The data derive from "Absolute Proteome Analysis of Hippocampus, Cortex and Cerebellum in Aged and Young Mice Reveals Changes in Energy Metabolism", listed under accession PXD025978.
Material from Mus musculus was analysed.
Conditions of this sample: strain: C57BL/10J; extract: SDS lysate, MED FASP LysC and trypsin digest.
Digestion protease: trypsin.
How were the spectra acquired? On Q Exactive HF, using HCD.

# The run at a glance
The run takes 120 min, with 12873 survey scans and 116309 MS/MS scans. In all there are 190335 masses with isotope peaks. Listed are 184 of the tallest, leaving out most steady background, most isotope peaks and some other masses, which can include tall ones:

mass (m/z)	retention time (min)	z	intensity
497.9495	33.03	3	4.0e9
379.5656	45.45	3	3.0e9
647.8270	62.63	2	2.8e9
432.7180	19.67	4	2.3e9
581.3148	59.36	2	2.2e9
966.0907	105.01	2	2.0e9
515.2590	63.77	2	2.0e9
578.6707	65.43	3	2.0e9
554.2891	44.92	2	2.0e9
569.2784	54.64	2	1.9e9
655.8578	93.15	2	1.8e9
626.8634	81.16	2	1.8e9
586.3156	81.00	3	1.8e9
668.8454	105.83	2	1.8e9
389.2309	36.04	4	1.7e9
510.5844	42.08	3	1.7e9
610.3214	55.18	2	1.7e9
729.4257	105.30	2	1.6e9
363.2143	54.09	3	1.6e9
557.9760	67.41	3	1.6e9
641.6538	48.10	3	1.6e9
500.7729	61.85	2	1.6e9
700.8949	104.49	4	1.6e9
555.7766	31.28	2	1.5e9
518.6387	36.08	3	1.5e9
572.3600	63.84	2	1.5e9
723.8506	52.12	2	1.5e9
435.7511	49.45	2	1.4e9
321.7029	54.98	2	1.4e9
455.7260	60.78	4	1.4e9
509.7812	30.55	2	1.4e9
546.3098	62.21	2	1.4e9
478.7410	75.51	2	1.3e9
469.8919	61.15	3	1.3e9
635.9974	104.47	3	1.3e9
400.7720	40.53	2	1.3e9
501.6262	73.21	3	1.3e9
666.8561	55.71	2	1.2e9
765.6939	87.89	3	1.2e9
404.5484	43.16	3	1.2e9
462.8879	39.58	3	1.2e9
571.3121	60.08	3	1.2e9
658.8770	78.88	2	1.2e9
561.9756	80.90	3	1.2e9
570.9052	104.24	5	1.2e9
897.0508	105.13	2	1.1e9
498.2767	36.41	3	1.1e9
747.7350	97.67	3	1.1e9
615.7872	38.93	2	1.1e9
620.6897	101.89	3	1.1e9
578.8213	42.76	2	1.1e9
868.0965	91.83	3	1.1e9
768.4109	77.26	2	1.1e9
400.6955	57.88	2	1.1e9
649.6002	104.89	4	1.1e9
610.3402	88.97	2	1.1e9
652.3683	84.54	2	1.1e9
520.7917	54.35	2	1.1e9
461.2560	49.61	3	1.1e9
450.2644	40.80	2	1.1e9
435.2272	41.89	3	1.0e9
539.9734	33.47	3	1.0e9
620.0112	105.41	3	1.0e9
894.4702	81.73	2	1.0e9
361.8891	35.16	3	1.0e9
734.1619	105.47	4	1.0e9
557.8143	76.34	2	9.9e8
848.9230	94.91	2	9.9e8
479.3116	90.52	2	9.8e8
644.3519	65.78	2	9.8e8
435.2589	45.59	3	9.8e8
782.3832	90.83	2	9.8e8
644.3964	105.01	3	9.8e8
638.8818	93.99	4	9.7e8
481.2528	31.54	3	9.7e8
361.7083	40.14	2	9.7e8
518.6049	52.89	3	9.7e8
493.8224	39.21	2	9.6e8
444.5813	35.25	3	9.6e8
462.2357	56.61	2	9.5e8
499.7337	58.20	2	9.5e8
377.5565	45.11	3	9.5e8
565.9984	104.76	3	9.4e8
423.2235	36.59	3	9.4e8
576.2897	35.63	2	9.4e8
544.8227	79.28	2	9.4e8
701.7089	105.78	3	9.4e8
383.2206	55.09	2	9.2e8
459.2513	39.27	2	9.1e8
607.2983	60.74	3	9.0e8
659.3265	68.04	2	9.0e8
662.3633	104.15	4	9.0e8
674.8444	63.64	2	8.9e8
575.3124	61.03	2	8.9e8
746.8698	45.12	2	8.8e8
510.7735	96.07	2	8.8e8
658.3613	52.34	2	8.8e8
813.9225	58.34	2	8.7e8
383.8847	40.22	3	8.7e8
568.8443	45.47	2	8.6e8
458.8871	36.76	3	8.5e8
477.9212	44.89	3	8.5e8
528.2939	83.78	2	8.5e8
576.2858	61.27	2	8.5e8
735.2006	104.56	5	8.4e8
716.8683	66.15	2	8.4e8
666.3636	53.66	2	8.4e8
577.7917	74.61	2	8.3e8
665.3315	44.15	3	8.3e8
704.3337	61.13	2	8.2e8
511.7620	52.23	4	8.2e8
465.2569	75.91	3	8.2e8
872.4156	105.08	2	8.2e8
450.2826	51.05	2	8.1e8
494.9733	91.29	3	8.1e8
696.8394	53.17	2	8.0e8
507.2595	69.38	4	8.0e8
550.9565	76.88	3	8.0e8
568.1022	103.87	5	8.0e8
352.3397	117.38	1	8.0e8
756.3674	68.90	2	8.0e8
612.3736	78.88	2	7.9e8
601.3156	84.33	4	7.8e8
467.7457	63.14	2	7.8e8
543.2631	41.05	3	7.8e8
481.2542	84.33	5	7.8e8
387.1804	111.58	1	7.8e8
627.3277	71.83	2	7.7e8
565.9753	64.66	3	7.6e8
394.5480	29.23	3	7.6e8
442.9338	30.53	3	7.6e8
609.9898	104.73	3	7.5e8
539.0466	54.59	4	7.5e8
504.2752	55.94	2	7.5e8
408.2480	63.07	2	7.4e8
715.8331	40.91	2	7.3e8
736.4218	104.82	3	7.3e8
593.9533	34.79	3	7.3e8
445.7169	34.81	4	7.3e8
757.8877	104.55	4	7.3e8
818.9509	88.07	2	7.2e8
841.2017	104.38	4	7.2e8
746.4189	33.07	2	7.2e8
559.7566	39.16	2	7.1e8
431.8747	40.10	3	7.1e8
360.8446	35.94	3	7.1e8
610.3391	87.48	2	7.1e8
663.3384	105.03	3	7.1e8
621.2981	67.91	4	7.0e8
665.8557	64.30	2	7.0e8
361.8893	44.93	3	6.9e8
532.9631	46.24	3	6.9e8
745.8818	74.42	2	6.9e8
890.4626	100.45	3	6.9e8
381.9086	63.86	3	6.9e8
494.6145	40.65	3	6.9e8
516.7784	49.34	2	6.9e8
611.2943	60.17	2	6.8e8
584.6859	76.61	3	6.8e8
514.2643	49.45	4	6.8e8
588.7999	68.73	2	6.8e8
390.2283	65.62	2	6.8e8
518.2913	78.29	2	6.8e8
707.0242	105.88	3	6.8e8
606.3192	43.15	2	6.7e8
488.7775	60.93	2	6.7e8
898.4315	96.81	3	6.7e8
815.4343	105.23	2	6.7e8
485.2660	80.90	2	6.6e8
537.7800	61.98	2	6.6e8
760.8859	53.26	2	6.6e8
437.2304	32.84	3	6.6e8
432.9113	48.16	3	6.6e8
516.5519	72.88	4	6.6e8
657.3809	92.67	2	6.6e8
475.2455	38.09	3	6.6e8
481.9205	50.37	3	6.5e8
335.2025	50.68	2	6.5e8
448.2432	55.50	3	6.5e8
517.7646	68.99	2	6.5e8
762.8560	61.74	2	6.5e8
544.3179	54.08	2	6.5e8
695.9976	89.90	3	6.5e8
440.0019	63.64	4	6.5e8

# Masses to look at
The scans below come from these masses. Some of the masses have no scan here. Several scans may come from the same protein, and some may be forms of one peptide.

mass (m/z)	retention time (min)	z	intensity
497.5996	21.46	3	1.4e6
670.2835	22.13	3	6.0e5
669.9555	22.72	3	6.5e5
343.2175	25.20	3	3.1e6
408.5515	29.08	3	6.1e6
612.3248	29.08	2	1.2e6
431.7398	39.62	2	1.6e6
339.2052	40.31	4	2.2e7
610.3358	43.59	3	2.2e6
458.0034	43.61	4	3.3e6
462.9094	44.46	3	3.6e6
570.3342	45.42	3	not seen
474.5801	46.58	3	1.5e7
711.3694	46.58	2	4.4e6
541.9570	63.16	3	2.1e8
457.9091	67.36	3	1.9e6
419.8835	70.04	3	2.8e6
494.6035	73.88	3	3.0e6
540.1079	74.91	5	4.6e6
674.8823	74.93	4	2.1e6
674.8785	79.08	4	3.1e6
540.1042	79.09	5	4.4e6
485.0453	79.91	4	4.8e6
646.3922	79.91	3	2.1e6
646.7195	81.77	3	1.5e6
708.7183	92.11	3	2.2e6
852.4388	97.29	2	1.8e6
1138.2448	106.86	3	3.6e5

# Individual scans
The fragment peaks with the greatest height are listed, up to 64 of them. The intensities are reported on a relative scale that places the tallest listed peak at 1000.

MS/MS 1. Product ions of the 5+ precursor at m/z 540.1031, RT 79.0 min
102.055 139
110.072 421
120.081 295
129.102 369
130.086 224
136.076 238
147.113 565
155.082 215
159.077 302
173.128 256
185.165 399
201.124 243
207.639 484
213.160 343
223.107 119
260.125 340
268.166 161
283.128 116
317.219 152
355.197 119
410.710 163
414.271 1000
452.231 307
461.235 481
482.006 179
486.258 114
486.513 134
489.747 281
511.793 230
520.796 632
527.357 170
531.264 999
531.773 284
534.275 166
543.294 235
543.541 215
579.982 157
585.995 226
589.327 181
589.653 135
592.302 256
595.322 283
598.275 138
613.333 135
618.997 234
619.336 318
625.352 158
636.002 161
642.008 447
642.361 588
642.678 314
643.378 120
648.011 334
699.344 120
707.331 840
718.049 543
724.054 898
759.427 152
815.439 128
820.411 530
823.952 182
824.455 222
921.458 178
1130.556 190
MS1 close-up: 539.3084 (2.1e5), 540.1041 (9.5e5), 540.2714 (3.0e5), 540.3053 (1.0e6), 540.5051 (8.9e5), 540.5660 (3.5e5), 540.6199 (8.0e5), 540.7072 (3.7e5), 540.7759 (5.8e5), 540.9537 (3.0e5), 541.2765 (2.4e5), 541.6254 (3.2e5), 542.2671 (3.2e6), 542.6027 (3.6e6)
Matches: {"EGSLRIIRN[+0.9840]GIGIHEHASIDLPGIK": "good"}
From: DNA damage-binding protein 1 (Ddb1, Q3U1J4)
Fragment matches:
ion	m/z
y4	414.271
b20 3+	724.054
b9 2+	520.796
y1	147.113
y4 2+	207.639
imm(H)	110.072
y1-H2O	129.102
b18 3+	648.011
b17 3+ M+1	619.336
a2	159.077
b16 3+	595.322
b5	543.294
b17 3+	618.997
b9-H2O 2+	511.793
y1-NH3	130.086
b15 2+ M+1	824.455
b15 2+	823.952
y5	527.357
internal LPG	268.166
y6-NH3	625.352
b14 2+	759.427
y3	317.219
a1	102.055
b15-NH3 2+	815.439

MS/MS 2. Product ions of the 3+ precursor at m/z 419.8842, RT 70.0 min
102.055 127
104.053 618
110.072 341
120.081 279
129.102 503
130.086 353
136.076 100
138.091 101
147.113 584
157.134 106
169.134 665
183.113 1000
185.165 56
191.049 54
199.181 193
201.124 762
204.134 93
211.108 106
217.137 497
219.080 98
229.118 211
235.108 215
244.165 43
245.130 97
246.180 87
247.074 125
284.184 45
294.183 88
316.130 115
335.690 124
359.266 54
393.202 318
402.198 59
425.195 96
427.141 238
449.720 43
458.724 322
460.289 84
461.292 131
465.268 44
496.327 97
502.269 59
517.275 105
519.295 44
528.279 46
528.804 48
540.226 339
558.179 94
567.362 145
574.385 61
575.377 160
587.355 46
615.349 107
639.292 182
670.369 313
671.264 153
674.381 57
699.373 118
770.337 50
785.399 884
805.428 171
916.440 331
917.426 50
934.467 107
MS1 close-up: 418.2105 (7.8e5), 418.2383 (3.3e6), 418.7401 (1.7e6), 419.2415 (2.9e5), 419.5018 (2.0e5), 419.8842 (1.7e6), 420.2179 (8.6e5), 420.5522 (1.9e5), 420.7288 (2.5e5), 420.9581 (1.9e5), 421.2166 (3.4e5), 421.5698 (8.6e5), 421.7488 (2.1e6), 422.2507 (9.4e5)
Matches: {"EVLMDCAHLVK": "firm"}
From: Coiled-coil domain-containing protein 25 (Ccdc25, Q78PG9)
Fragment matches:
ion	m/z
y7	785.399
a2	201.124
imm(M)	104.053
y1	147.113
y1-H2O	129.102
internal LM-CO	217.137
y1-NH3	130.086
imm(H)	110.072
y8	916.440
y8 2+	458.724
y7 2+	393.202
y6	670.369
internal DCAH	427.141
b2	229.118
y5	567.362
a1	102.055
internal MD	247.074
y6 2+	335.690
b2-H2O	211.108
internal MD-CO	219.080
internal LM	245.130
y4	496.327
internal CAHL	425.195
y2	246.180
y3	359.266
y5 2+	284.184
y8-H2O 2+	449.720

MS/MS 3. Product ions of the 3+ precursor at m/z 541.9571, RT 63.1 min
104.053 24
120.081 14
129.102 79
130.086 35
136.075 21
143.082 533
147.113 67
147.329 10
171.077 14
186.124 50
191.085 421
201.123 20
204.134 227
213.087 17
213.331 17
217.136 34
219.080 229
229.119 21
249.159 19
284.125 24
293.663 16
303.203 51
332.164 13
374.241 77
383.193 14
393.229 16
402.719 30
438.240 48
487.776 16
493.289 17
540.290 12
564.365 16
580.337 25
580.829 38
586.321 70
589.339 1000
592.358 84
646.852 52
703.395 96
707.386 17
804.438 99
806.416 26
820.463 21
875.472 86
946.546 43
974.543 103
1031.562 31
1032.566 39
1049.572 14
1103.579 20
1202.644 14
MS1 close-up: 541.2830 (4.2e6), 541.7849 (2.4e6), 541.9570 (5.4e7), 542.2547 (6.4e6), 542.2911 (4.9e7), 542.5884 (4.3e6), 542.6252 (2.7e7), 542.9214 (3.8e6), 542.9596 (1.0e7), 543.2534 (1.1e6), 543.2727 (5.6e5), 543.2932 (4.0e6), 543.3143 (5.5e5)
Matches: not identified

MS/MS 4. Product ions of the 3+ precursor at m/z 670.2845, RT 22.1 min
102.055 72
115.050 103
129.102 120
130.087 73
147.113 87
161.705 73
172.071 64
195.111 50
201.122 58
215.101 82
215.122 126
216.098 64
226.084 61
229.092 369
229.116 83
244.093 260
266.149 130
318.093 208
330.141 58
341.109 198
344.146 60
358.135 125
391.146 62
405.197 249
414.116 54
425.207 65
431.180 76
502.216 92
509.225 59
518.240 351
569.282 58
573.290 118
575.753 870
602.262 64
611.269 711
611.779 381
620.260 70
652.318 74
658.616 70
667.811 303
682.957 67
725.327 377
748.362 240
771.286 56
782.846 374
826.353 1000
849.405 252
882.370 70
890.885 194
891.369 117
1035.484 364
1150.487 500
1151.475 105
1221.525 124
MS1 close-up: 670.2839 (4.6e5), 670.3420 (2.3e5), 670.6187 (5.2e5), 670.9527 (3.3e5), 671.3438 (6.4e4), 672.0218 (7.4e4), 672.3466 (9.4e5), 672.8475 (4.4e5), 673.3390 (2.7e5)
Matches: {"GGNESDDLAN[+0.9840]GETGGDRSEK": "firm"}
From: Transport and Golgi organization protein 1 homolog (Mia3, Q8BI84)
Fragment matches:
ion	m/z
y16 2+	826.353
y11 2+	575.753
y12 2+	611.269
y11	1150.487
y14 2+	725.327
y15 2+	782.846
b3	229.092
y10	1035.484
y10 2+	518.240
y13 2+	667.811
internal NE	244.093
y8	849.405
y7	748.362
internal SDD	318.093
b4-NH3	341.109
y17 2+	890.885
b4	358.135
y12	1221.525
y1-H2O	129.102
b2	115.050
y1	147.113
internal DL	229.116
internal SDDL	431.180
y1-NH3	130.087
imm(E)	102.055
y17-NH3 2+	882.370
y8 2+	425.207
y12-H2O 2+	602.262
internal GN	172.071
internal TGG	216.098
internal NE-H2O	226.084
internal DDL	344.146
y10-H2O 2+	509.225
internal DL-CO	201.122
a4	330.141
b8-NH3	771.286

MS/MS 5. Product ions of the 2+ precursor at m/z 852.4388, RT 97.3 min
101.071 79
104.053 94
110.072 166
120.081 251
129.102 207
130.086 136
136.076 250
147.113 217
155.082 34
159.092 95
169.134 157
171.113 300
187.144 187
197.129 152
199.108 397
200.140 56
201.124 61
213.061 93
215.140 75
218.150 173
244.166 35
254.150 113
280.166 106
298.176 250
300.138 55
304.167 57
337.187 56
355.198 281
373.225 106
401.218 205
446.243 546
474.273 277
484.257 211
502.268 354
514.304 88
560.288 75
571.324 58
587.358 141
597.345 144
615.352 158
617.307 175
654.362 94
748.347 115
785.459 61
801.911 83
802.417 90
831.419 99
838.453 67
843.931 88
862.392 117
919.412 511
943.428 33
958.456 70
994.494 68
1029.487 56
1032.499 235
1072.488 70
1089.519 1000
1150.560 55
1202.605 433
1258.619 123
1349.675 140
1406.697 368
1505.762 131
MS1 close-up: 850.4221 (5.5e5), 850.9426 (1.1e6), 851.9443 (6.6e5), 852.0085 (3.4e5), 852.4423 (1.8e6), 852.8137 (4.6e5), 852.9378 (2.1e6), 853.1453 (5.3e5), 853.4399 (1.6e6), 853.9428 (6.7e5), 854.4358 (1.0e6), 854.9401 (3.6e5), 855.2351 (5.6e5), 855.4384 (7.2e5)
Matches: {"TPVGFIGLGNMGNPMAK": "firm"}
From: 3-hydroxyisobutyrate dehydrogenase, mitochondrial (Hibadh, Q99L13)
Fragment matches:
ion	m/z
y11	1089.519
y4	446.243
y9	919.412
y12	1202.605
b2	199.108
y14	1406.697
b5	502.268
a2	171.113
b4	355.198
a5	474.273
imm(F)	120.081
b3	298.176
y10	1032.499
y1	147.113
b5-H2O	484.257
y1-H2O	129.102
internal PVGF	401.218
y6	617.307
y2	218.150
b6	615.352
internal PV-CO	169.134
internal PV	197.129
b6-H2O	597.345
a6	587.358
y13	1349.675
y1-NH3	130.086
y15	1505.762
b13	1258.619
y8	862.392
y7	748.347
internal PVG	254.150
b3-H2O	280.166
imm(M)	104.053
b7-H2O	654.362
y16 2+ M+1	802.417
internal PVGFI	514.304
y16 2+	801.911
y5	560.288
y11-NH3	1072.488
y2-NH3	201.124
b8	785.459
internal PVGFIG	571.324
internal VGF	304.167
b4-H2O	337.187
y2-H2O	200.140
internal PMA	300.138

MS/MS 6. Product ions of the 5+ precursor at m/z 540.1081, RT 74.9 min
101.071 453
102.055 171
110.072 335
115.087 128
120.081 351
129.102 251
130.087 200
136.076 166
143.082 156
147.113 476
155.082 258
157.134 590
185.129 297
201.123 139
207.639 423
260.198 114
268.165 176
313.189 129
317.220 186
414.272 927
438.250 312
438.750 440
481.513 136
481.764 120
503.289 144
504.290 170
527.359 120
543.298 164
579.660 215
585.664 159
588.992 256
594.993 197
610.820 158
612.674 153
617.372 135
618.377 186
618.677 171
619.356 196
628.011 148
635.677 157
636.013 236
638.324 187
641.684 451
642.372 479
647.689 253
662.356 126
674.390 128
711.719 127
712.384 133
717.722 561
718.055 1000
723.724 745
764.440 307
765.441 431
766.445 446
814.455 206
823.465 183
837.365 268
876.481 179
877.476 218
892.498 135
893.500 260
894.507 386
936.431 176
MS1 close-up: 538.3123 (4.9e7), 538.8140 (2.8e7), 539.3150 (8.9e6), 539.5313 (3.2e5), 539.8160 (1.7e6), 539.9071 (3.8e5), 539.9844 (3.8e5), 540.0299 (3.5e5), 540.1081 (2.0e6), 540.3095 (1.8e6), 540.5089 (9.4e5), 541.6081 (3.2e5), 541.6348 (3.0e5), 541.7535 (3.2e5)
Matches: {"EGSLRIIRNGIGIHEHASIDLPGIK as its M+1 isotope": "good"}
From: DNA damage-binding protein 1 (Ddb1, Q3U1J4)
Fragment matches:
ion	m/z
y4	414.272
b20 3+	723.724
y1	147.113
y4 2+	207.639
imm(H)	110.072
b18 3+	647.689
y1-H2O	129.102
y17-NH3 2+	877.476
b15-H2O 2+	814.455
y1-NH3	130.087
b16 3+	594.993
y3	317.220
b15 2+	823.465
internal LPG	268.165
b17 3+	618.677
a1	102.055
b5	543.298
y5	527.359
y2	260.198

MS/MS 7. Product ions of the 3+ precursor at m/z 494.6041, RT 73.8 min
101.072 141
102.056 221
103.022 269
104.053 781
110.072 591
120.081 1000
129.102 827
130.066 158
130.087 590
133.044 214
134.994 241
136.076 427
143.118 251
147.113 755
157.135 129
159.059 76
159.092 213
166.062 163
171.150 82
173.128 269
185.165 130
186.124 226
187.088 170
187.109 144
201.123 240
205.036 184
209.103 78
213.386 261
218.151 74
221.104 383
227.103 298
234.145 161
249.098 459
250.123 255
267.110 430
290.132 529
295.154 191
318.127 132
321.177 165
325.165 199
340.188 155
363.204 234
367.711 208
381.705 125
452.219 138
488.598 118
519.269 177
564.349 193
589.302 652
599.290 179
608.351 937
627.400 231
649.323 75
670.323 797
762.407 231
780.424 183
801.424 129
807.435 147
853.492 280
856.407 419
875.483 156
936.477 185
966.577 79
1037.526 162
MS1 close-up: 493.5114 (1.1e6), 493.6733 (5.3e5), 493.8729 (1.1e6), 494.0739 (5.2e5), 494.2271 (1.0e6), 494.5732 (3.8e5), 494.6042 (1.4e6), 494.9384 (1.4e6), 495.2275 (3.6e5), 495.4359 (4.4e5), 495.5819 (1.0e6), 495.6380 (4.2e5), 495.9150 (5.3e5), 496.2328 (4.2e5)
Matches: {"EHPRFLIPELCK": "firm"}
From: Methylthioribulose-1-phosphate dehydratase (Apip, Q9WVQ5)
Fragment matches:
ion	m/z
imm(F)	120.081
y10 2+	608.351
y1-H2O	129.102
y1	147.113
y5	589.302
imm(H)	110.072
y1-NH3	130.087
b2-H2O	249.098
b2	267.110
internal PE	227.103
y2	250.123
y3	363.204
internal PRFLI	627.400
b6-H2O	762.407
a1	102.056
b5-H2O 2+	325.165
y5 2+	295.154
b7-H2O	875.483
internal IPE	340.188
b6-H2O 2+	381.705
precursor-H2O 3+	488.598
b5-H2O	649.323

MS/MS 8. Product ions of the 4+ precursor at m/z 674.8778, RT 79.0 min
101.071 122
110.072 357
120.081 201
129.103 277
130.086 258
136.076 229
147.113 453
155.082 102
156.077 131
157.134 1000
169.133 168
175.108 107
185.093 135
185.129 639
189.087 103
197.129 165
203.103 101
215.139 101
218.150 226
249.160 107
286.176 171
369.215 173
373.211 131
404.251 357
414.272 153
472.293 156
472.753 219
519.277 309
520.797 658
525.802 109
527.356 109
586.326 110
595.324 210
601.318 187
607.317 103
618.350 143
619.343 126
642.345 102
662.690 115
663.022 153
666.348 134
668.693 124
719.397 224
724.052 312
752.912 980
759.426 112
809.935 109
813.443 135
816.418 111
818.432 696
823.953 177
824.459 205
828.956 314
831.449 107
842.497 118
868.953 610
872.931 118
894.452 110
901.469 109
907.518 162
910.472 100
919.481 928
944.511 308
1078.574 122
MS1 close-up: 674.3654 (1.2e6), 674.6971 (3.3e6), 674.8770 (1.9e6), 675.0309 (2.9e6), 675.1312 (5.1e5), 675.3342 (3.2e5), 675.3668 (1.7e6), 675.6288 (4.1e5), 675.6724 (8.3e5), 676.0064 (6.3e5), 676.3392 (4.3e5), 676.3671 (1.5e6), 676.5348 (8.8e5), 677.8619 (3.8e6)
Matches: {"EGSLRIIRN[+0.9840]GIGIHEHASIDLPGIK": "tentative"}
From: DNA damage-binding protein 1 (Ddb1, Q3U1J4), if the peptide is right
Fragment matches:
ion	m/z
b17-NH3 2+	919.481
b9 2+	520.797
y1	147.113
imm(H)	110.072
y16 2+	828.956
b20 3+	724.052
y1-H2O	129.103
y1-NH3	130.086
b16 3+	595.324
b15 2+ M+1	824.459
b15 2+	823.953
y4	414.272
y8	842.497
b14 2+	759.426
y10 2+	525.802
y5	527.356

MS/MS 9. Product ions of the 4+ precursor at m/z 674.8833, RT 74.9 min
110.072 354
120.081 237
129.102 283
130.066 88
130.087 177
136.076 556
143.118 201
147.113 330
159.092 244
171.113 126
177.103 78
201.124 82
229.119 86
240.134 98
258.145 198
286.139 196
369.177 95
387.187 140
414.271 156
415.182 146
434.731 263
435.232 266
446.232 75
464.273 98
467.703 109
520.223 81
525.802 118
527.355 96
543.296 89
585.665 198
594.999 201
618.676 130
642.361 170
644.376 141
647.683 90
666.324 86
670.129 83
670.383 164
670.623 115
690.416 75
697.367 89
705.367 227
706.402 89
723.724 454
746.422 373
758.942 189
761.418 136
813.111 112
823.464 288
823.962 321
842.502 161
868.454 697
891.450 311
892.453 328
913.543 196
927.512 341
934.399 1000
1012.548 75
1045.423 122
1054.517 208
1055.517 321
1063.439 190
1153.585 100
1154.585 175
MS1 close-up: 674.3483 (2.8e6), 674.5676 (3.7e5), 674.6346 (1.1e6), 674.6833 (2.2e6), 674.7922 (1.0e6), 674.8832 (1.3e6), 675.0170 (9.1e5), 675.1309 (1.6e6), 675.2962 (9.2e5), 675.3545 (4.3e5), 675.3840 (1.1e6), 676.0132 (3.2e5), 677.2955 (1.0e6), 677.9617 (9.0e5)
Matches: {"EGSLRIIRNGIGIHEHASIDLPGIK as its M+1 isotope": "good"}
From: DNA damage-binding protein 1 (Ddb1, Q3U1J4)
Fragment matches:
ion	m/z
b20 3+	723.724
imm(H)	110.072
b17 2+	927.512
y1	147.113
b15 2+ M+1	823.962
b15 2+	823.464
y1-H2O	129.102
b16 3+	594.999
internal GSL	258.145
y9	913.543
b14 2+	758.942
y1-NH3	130.087
precursor-NH3 4+	670.383
y8	842.502
y4	414.271
b4	387.187
b21 3+	761.418
b17 3+	618.676
y10 2+	525.802
internal GSL-H2O	240.134
y5	527.355
b4-H2O	369.177
b18 3+	647.683
b5	543.296
precursor-H2O 4+	670.129
b13 2+	690.416

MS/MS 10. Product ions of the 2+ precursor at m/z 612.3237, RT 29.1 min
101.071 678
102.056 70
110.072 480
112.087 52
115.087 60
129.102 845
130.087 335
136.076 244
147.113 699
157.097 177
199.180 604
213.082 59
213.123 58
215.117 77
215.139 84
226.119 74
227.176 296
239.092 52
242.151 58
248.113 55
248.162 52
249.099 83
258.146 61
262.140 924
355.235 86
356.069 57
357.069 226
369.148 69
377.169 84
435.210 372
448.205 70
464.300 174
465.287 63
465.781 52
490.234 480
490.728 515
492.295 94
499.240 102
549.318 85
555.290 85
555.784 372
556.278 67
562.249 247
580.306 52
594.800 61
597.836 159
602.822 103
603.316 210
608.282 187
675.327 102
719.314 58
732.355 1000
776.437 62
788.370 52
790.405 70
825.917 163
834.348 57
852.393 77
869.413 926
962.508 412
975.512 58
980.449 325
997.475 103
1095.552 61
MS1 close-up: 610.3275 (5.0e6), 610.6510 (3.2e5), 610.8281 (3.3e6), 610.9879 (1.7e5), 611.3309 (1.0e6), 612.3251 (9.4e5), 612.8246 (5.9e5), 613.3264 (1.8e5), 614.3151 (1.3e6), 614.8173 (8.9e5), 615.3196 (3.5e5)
Matches: {"LLQHGINADDK": "firm"}
From: Importin-9 (Ipo9, Q91YE6)
Fragment matches:
ion	m/z
y7	732.355
y8	869.413
y2	262.140
y1-H2O	129.102
y1	147.113
imm(Q)	101.071
a2	199.180
y9-NH3 2+	490.728
y9-H2O 2+	490.234
imm(H)	110.072
b9	962.508
y10 2+	555.784
y8 2+	435.210
y1-NH3	130.087
y9-NH3	980.449
b2	227.176
y5	562.249
precursor-H2O 2+	603.316
a4	464.300
y9	997.475
y6	675.327
y9 2+	499.240
b4	492.295
b3	355.235
b5	549.318
y3	377.169
y8-NH3	852.393
y4	448.205
b7	776.437
internal LQ	242.151

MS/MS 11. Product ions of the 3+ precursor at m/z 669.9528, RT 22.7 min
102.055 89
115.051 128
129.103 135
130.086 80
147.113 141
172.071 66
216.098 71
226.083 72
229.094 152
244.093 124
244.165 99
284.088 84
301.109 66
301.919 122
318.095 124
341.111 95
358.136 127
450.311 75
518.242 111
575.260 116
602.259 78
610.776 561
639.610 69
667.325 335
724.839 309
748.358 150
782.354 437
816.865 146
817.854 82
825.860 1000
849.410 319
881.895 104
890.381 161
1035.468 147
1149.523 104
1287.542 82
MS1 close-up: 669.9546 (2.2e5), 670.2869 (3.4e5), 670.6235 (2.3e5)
Compared with scan 4, the neutral mass is about 1.00 Da lighter. Shared peaks include that scan's b2, b3, b4, y1, y7, y8, y10 and y10 2+. Moved by the same mass, divided by the ion's charge: that scan's y11 2+ to 575.260, y12 2+ to 610.776, y13 2+ to 667.325, y14 2+ to 724.839, y15 2+ to 782.354.
Matches: {"GGNESDDLANGETGGDRSEK": "firm"}
From: Transport and Golgi organization protein 1 homolog (Mia3, Q8BI84)
Fragment matches:
ion	m/z
y16 2+	825.860
y12 2+	610.776
y15 2+	782.354
y13 2+	667.325
y8	849.410
y14 2+	724.839
y17 2+	890.381
b3	229.094
y7	748.358
y10	1035.468
y16-H2O 2+	816.865
y1	147.113
y1-H2O	129.103
b2	115.051
b4	358.136
internal SDD	318.095
internal NE	244.093
y11 2+	575.260
y10 2+	518.242
y11	1149.523
b4-NH3	341.111
imm(E)	102.055
y1-NH3	130.086
y12-NH3 2+	602.259
internal NE-H2O	226.083
internal TGG	216.098
internal GN	172.071

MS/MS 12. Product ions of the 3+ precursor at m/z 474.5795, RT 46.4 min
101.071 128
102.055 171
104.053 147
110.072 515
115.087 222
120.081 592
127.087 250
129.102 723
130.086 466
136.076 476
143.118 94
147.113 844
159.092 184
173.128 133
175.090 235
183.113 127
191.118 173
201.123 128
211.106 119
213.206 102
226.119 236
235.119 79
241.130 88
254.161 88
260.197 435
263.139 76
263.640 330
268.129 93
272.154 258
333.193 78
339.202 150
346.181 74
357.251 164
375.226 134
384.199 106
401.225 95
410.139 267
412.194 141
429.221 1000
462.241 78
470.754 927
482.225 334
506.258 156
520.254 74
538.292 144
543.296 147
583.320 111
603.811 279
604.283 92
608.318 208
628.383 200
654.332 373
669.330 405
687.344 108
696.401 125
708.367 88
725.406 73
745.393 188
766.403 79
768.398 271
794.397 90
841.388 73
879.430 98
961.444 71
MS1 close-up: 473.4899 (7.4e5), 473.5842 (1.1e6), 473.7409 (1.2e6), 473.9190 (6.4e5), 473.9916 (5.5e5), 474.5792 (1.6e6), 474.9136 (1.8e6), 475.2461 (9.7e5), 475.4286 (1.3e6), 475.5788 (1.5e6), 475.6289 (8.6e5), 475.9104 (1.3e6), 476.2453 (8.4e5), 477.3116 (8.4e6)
Matches: {"ARSNPQVYMDIK": "firm"}
From: Peptidyl-prolyl cis-trans isomerase E (Ppie, Q9QZH3)
Fragment matches:
ion	m/z
b4	429.221
y1	147.113
y1-H2O	129.102
imm(Y)	136.076
y1-NH3	130.086
y2	260.197
y5	669.330
b6	654.332
b5 2+	263.640
y6	768.398
internal YMD	410.139
imm(M)	104.053
b4-NH3	412.194
y3	375.226
imm(Q)	101.071
y7-NH3	879.430
a4	401.225

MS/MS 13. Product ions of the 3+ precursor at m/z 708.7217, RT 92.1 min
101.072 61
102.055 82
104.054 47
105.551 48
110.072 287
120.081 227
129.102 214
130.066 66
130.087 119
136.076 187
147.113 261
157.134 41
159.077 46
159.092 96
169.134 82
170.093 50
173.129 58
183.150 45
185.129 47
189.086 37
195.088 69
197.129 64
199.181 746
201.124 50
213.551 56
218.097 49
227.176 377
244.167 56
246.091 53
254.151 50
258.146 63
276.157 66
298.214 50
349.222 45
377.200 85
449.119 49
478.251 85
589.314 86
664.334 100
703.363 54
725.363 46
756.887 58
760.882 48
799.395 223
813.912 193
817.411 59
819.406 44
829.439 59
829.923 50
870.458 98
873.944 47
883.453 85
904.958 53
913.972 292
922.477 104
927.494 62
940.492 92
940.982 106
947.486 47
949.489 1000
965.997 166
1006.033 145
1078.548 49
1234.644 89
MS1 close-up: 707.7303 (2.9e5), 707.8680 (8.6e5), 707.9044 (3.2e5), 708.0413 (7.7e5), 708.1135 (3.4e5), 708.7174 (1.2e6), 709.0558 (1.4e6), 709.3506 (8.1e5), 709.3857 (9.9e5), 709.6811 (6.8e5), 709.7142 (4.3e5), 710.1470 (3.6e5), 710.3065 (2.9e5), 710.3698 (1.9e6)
Matches: {"LLASINSTVRLYEWTTEK": "good"}
From: DNA damage-binding protein 1 (Ddb1, Q3U1J4)
Fragment matches:
ion	m/z
y16 2+	949.489
a2	199.181
b2	227.176
y15 2+	913.972
y1	147.113
y1-H2O	129.102
y13 2+	813.912
imm(Y)	136.076
y17 2+	1006.033
y1-NH3	130.087
y16-NH3 2+	940.982
y5	664.334
y14 2+	870.458
imm(W)	159.092
y16-H2O 2+	940.492
y4	478.251
y3	377.200
imm(E)	102.055
y2	276.157
y2-NH3 2+	130.066
y2-H2O	258.146
internal SI-CO	173.129
y12 2+	756.887
y15-H2O 2+	904.958
b3	298.214
internal SI	201.124
internal LA	185.129
internal AS	159.077
internal LA-CO	157.134
internal ST	189.086

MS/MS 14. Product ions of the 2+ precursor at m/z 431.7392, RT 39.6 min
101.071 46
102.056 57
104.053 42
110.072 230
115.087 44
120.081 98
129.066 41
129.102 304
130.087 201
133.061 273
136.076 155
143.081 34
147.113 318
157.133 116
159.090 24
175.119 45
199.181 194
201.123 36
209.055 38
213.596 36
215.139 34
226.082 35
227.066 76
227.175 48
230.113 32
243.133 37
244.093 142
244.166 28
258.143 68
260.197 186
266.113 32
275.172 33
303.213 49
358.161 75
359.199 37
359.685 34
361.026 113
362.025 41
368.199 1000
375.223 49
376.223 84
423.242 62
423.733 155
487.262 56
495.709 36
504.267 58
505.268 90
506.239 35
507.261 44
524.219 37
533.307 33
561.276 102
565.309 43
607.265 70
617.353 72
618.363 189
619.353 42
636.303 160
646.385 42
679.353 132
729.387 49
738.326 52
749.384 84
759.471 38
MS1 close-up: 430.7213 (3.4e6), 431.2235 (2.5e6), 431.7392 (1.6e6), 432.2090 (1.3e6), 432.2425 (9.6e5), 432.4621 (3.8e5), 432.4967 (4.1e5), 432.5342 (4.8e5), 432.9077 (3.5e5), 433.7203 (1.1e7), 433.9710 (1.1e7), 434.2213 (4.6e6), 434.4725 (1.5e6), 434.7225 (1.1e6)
Matches: {"LLEMTQK": "firm"}
From: Transport and Golgi organization protein 1 homolog (Mia3, Q8BI84)
Fragment matches:
ion	m/z
y1	147.113
y1-H2O	129.102
y1-NH3	130.087
a2	199.181
y5	636.303
y3	376.223
y6	749.384
y2-NH3	258.143
imm(E)	102.056
b4	487.262
b2	227.175
imm(Q)	101.071
y4	507.261
imm(M)	104.053
y3-NH3	359.199
y2	275.172
Likely also present: ERTATGLTHIIETRK (4+, m/z 432.25): y2 303.213, y4 533.307, y5 646.385, b7 729.387, y6 759.471

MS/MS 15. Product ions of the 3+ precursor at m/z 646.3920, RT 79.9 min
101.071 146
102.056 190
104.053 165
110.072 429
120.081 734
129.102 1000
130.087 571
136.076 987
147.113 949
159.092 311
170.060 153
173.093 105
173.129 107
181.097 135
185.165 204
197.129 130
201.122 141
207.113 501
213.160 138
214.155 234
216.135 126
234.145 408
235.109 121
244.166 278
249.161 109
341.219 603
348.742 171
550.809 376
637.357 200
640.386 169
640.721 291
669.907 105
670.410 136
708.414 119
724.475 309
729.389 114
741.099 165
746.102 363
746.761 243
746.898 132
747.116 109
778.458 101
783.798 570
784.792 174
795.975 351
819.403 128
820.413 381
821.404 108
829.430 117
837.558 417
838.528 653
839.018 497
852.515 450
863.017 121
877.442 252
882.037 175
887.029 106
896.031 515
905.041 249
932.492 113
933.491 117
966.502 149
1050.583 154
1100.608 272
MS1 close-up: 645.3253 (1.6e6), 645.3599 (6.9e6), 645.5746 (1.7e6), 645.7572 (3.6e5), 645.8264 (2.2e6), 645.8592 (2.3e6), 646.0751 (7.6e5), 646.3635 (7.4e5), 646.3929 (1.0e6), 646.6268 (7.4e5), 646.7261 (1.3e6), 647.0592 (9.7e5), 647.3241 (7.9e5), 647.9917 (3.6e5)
Matches: {"IVIRELLPNGLRESISK": "good"}
From: Importin-9 (Ipo9, Q91YE6)
Fragment matches:
ion	m/z
y1-H2O	129.102
y1	147.113
y1-NH3	130.087
b16 2+	896.031
b15 2+	852.515
b7	837.558
y2	234.145
y10 2+	550.809
b14 2+	795.975
b6	724.475
precursor-NH3 3+	640.721
y10	1100.608
a2	185.165
imm(E)	102.056
precursor-H2O 3+	640.386
b2	213.160
y2-H2O	216.135
b16-H2O 2+	887.029

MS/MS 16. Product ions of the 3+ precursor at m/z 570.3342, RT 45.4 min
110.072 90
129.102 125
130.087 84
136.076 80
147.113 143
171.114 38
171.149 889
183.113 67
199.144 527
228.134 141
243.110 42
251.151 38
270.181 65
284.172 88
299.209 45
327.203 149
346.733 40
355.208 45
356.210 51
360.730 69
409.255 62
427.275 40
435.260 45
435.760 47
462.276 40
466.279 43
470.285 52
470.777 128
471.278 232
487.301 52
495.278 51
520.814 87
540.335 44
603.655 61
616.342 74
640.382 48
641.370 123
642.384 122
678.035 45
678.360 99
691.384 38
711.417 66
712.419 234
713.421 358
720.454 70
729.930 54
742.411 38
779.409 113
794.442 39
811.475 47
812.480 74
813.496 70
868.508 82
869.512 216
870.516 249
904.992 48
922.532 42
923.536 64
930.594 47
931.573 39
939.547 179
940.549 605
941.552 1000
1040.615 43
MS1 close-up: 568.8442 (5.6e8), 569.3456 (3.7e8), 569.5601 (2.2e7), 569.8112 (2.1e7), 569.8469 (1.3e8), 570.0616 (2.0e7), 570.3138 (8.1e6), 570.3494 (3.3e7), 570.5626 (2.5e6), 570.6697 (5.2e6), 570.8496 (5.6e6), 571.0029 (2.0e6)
Matches: {"LHIRTVPLYESPRK": "good"}
From: DNA damage-binding protein 1 (Ddb1, Q3U1J4)
Fragment matches:
ion	m/z
y1	147.113
y1-H2O	129.102
y6	779.409
imm(H)	110.072
y1-NH3	130.087
imm(Y)	136.076
y5	616.342
b6	720.454
b6 2+	360.730
b7 2+	409.255
y12 2+	729.930
y4	487.301
y8 2+	495.278
b8	930.594
b2	251.151
Likely also present: VVAGVATALAHK (2+, m/z 568.84): b2 199.144, b3 270.181, y2 284.172, b4 327.203, y3 355.208, y6 640.382, y7 711.417

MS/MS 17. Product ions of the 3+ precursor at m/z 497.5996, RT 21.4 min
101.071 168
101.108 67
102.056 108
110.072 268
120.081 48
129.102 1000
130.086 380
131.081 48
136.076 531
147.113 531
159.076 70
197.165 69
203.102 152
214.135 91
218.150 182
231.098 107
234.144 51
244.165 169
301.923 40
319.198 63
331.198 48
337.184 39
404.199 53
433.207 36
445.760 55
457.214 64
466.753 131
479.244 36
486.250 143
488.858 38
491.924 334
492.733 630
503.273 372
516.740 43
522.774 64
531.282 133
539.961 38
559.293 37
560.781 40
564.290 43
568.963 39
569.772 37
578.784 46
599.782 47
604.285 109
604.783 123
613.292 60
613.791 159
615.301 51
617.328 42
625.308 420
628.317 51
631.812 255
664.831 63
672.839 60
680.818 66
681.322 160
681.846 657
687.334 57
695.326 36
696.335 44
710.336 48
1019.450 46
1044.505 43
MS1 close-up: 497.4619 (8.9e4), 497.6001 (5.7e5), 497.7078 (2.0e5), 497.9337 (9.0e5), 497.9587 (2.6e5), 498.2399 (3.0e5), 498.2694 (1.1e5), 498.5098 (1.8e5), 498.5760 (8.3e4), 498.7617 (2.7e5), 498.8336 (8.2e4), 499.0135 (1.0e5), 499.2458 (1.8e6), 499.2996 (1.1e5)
Matches: {"KLEDDRSSLQTAK": "firm"}
From: Transport and Golgi organization protein 1 homolog (Mia3, Q8BI84)
Fragment matches:
ion	m/z
y1-H2O	129.102
y12 2+	681.846
y1	147.113
y11 2+	625.308
y1-NH3	130.086
y9 2+	503.273
precursor-NH3 3+	491.924
y2	218.150
imm(Q)	101.071
b4	486.250
imm(E)	102.056
a1	101.108
b8-H2O 2+	457.214
b9 2+	522.774
y3	319.198
b12 2+	672.839
y8 2+	445.760
b11-H2O 2+	628.317
y10 2+	560.781

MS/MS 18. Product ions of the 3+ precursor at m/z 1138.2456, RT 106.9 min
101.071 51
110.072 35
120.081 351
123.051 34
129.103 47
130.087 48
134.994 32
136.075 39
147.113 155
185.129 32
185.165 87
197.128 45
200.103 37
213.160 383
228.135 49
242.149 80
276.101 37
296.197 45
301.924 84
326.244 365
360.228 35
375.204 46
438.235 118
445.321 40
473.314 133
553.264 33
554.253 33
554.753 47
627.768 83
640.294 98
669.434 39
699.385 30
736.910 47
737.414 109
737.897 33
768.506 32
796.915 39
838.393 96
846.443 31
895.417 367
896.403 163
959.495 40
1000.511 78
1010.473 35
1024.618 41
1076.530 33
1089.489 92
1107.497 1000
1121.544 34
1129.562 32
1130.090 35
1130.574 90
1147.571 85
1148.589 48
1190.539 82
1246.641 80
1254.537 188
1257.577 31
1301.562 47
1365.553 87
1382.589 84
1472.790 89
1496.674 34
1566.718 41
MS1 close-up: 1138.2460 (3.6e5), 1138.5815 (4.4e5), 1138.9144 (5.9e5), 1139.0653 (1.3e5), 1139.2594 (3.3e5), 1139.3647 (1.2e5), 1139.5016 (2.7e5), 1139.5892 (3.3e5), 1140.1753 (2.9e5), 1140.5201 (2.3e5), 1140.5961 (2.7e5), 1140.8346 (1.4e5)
Matches: {"VLIFPVVQQFTEAFVQALQM[+15.9949]PDGPTSDSGFK": "firm"}
From: Importin-9 (Ipo9, Q91YE6)
Fragment matches:
ion	m/z
y11	1107.497
b2	213.160
y9	895.417
b3	326.244
imm(F)	120.081
y12	1254.537
y1	147.113
b4	473.314
y4	438.235
y6	640.294
y8	838.393
y11-H2O	1089.489
y13-NH3	1365.553
a2	185.165
y13	1382.589
y12 2+	627.768
y12-CH4SO	1190.539
internal LQ	242.149
imm(Q)	101.071
internal VQ	228.135
y1-NH3	130.087
y1-H2O	129.103
internal FVQ	375.204
internal PVV	296.197
internal PV	197.128
y15	1566.718
b9	1024.618
a4	445.321
b6	669.434
internal QA	200.103
internal QM[+15.9949]	276.101
y11 2+	554.253
y5	553.264
b7	768.506
internal AL	185.129
internal PVVQQF	699.385

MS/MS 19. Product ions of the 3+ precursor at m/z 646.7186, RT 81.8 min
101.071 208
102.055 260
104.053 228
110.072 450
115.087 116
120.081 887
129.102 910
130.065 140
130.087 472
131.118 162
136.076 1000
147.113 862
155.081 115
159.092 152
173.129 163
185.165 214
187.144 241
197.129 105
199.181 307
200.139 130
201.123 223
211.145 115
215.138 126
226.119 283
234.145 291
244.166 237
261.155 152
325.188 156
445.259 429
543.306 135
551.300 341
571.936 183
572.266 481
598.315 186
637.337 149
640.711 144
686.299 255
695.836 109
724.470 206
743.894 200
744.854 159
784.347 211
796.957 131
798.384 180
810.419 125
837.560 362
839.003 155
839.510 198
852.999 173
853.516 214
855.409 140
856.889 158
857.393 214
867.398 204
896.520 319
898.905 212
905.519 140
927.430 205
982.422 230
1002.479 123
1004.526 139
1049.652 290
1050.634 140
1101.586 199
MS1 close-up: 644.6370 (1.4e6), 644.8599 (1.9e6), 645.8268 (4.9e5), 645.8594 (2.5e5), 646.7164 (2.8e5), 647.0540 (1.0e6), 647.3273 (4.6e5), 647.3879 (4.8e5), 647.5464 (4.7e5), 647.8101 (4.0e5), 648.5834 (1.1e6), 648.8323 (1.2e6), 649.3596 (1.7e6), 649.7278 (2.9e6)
Against scan 15, this peptide measures about 0.98 Da heavier. Recurring here: that scan's b6, b7, y1 and y2. Moved by the same mass, divided by the ion's charge: that scan's b15 2+ to 852.999, b16 2+ to 896.520, y10 to 1101.586, y10 2+ to 551.300.
Matches: {"IVIRELLPN[+0.9840]GLRESISK": "good"}
From: Importin-9 (Ipo9, Q91YE6)
Fragment matches:
ion	m/z
y1-H2O	129.102
y1	147.113
y1-NH3	130.087
y8 2+	445.259
b7	837.560
y10 2+	551.300
b16 2+	896.520
y2	234.145
b9	1049.652
imm(E)	102.055
a2	185.165
b6	724.470
y10	1101.586
b15 2+	852.999
precursor-H2O 3+	640.711
y9	1004.526

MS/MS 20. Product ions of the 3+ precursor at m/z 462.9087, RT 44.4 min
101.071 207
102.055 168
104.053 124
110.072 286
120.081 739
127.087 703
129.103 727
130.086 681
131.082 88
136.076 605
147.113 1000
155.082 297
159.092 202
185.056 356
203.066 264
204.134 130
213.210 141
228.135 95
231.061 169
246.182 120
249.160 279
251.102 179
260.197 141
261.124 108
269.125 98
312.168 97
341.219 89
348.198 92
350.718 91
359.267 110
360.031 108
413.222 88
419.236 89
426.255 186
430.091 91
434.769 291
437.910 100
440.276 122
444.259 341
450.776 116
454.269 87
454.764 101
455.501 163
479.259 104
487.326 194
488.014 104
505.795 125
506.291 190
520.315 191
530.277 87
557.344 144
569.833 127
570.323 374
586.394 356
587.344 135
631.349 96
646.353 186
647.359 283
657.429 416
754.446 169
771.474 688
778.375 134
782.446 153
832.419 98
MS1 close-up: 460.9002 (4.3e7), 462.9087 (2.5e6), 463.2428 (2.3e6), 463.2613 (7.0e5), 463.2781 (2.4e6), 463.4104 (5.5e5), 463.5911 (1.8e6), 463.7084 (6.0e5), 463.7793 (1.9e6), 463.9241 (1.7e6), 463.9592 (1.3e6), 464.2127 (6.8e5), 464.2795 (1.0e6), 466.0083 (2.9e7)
Matches: {"DDQQSLHRFLK": "firm"}
From: Transport and Golgi organization protein 1 homolog (Mia3, Q8BI84)
Fragment matches:
ion	m/z
y1	147.113
imm(F)	120.081
y1-H2O	129.103
y1-NH3	130.086
y9-NH3 2+	570.323
imm(H)	110.072
a2	203.066
imm(Q)	101.071
y8-NH3 2+	506.291
b2	231.061
y2	260.197
y3 2+	204.134
y9-H2O 2+	569.833
y8-H2O 2+	505.795
y7 2+	450.776
y5 2+	350.718
Likely also present: GPNAVQLVK (2+, m/z 463.28): b2 155.082, y2 246.182, b3 269.125, y3 359.267, y4 487.326, y5 586.394, y6 657.429, y7 771.474

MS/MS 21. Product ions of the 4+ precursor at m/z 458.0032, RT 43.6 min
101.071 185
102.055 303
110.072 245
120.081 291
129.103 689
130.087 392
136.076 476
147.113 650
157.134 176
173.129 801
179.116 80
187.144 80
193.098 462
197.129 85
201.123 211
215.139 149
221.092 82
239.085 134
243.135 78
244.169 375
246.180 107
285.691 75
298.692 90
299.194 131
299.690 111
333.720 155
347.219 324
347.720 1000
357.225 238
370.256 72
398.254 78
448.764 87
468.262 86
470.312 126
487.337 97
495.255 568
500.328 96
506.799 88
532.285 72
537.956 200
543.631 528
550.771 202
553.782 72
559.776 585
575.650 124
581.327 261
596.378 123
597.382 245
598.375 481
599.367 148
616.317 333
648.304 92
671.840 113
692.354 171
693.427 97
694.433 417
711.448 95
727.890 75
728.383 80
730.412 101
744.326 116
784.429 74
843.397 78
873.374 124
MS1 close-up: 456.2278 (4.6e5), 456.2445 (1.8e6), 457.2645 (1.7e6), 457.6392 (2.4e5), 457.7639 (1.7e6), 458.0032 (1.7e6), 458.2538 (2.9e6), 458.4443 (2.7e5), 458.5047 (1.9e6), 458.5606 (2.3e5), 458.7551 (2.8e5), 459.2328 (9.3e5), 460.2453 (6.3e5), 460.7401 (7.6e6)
Matches: {"SLRLQLESEREQNVK": "firm"}
From: Transport and Golgi organization protein 1 homolog (Mia3, Q8BI84)
Fragment matches:
ion	m/z
b6-NH3 2+	347.720
a2	173.129
y1-H2O	129.103
y1	147.113
y9 2+	559.776
y8 2+	495.255
y13 3+	543.631
b5	598.375
b6-NH3	694.433
y1-NH3	130.087
y10 2+	616.317
b6-H2O 2+	347.219
imm(E)	102.055
y14 3+	581.327
b3	357.225
b2	201.123
y9-H2O 2+	550.771
imm(Q)	101.071
internal LE-CO	215.139
b4	470.312
y11-NH3 2+	671.840
b5 2+	299.690
y2	246.180
b6	711.448
b3 2+	179.116
y12-NH3 2+	728.383
internal RLQ	398.254
internal LE	243.135
y12-H2O 2+	727.890

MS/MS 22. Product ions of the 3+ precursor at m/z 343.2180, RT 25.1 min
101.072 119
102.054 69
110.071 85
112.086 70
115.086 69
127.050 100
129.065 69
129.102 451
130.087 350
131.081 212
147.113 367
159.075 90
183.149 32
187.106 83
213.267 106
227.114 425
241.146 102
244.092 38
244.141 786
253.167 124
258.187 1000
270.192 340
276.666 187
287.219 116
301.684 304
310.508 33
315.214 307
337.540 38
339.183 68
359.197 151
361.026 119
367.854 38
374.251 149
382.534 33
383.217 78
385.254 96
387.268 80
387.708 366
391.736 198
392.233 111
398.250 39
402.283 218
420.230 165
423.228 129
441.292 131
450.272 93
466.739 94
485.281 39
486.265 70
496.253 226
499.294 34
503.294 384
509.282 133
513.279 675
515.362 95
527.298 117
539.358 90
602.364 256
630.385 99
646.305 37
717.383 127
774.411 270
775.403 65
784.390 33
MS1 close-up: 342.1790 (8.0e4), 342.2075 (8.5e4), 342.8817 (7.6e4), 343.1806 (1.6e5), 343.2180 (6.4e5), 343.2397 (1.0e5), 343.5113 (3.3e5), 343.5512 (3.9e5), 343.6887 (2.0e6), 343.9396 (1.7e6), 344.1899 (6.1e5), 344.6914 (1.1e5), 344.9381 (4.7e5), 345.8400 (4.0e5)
Matches: {"RLQDIRVK": "firm"}
From: Importin-9 (Ipo9, Q91YE6)
Fragment matches:
ion	m/z
y4 2+	258.187
b4	513.279
y1-H2O	129.102
y1	147.113
y1-NH3	130.087
b2	270.192
b4-NH3	496.253
y3	402.283
b6 2+	391.736
b2-NH3	253.167
imm(Q)	101.072
y5	630.385
y3-NH3	385.254
y4	515.362
b6-NH3 2+	383.217
imm(R-NH3)	112.086
b3	398.250
a4	485.281
precursor-NH3 3+	337.540

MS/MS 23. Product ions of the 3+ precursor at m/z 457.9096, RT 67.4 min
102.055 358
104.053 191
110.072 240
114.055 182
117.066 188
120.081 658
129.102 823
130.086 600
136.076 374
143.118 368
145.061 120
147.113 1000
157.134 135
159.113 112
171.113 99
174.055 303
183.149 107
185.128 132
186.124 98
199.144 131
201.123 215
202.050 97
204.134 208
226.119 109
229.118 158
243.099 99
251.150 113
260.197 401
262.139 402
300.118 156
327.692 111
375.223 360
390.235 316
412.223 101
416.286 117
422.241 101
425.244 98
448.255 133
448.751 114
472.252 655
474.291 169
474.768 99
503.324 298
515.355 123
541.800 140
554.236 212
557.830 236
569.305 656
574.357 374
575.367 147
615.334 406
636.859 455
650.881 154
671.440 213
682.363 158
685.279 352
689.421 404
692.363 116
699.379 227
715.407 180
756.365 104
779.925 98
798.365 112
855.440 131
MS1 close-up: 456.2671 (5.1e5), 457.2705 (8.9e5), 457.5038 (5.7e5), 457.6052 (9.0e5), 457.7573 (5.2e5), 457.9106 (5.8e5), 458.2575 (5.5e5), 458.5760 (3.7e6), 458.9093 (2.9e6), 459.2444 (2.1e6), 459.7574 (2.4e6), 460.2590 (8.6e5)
Matches: {"IHEACMLALGSVK": "firm"}
From: Importin-9 (Ipo9, Q91YE6)
Fragment matches:
ion	m/z
y1	147.113
y1-H2O	129.102
y1-NH3	130.086
y6	574.357
imm(E)	102.055
b6	685.279
y4	390.235
y5	503.324
imm(H)	110.072
b5	554.236
imm(M)	104.053
b2	251.150
b7	798.365
b4 2+	226.119

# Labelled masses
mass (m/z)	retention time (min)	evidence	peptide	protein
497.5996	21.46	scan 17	KLEDDRSSLQTAK	Mia3
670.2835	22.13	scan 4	GGNESDDLAN[+0.9840]GETGGDRSEK	Mia3
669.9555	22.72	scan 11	GGNESDDLANGETGGDRSEK	Mia3
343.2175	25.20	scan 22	RLQDIRVK	Ipo9
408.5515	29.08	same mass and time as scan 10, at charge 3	LLQHGINADDK	Ipo9
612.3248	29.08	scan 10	LLQHGINADDK	Ipo9
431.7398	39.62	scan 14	LLEMTQK	Mia3
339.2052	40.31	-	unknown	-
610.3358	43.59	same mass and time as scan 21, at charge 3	SLRLQLESEREQNVK	Mia3
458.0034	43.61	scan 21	SLRLQLESEREQNVK	Mia3
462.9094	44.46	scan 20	DDQQSLHRFLK	Mia3
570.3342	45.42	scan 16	LHIRTVPLYESPRK	Ddb1
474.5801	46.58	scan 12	ARSNPQVYMDIK	Ppie
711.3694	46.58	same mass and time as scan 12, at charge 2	ARSNPQVYMDIK	Ppie
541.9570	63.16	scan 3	unknown	-
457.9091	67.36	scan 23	IHEACMLALGSVK	Ipo9
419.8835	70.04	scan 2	EVLMDCAHLVK	Ccdc25
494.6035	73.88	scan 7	EHPRFLIPELCK	Apip
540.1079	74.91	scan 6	EGSLRIIRNGIGIHEHASIDLPGIK as its M+1 isotope	Ddb1
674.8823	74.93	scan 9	EGSLRIIRNGIGIHEHASIDLPGIK as its M+1 isotope	Ddb1
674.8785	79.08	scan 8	EGSLRIIRN[+0.9840]GIGIHEHASIDLPGIK (only a guess)	Ddb1, if the peptide is right
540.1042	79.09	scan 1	EGSLRIIRN[+0.9840]GIGIHEHASIDLPGIK	Ddb1
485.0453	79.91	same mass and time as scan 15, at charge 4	IVIRELLPNGLRESISK	Ipo9
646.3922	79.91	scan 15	IVIRELLPNGLRESISK	Ipo9
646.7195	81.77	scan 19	IVIRELLPN[+0.9840]GLRESISK	Ipo9
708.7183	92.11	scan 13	LLASINSTVRLYEWTTEK	Ddb1
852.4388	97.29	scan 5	TPVGFIGLGNMGNPMAK	Hibadh
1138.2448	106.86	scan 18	VLIFPVVQQFTEAFVQALQM[+15.9949]PDGPTSDSGFK	Ipo9

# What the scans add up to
- Scans 1, 6, 9, 13 and 16: 3 peptides of DNA damage-binding protein 1 (Ddb1, Q3U1J4). These scans cover residues 384-408, 710-723 and 880-897 of its 1140 residues. Scan 8 may belong here too.
- Scans 4, 11, 14, 17, 20 and 21: 5 peptides of Transport and Golgi organization protein 1 homolog (Mia3, Q8BI84). These scans cover residues 912-922, 1312-1326, 1454-1473, 1521-1533 and 1653-1659 of its 1930 residues.
- Scans 10, 15, 18, 19, 22 and 23: 5 peptides of Importin-9 (Ipo9, Q91YE6). These scans cover residues 107-123, 235-265, 446-458 and 866-884 of its 1041 residues.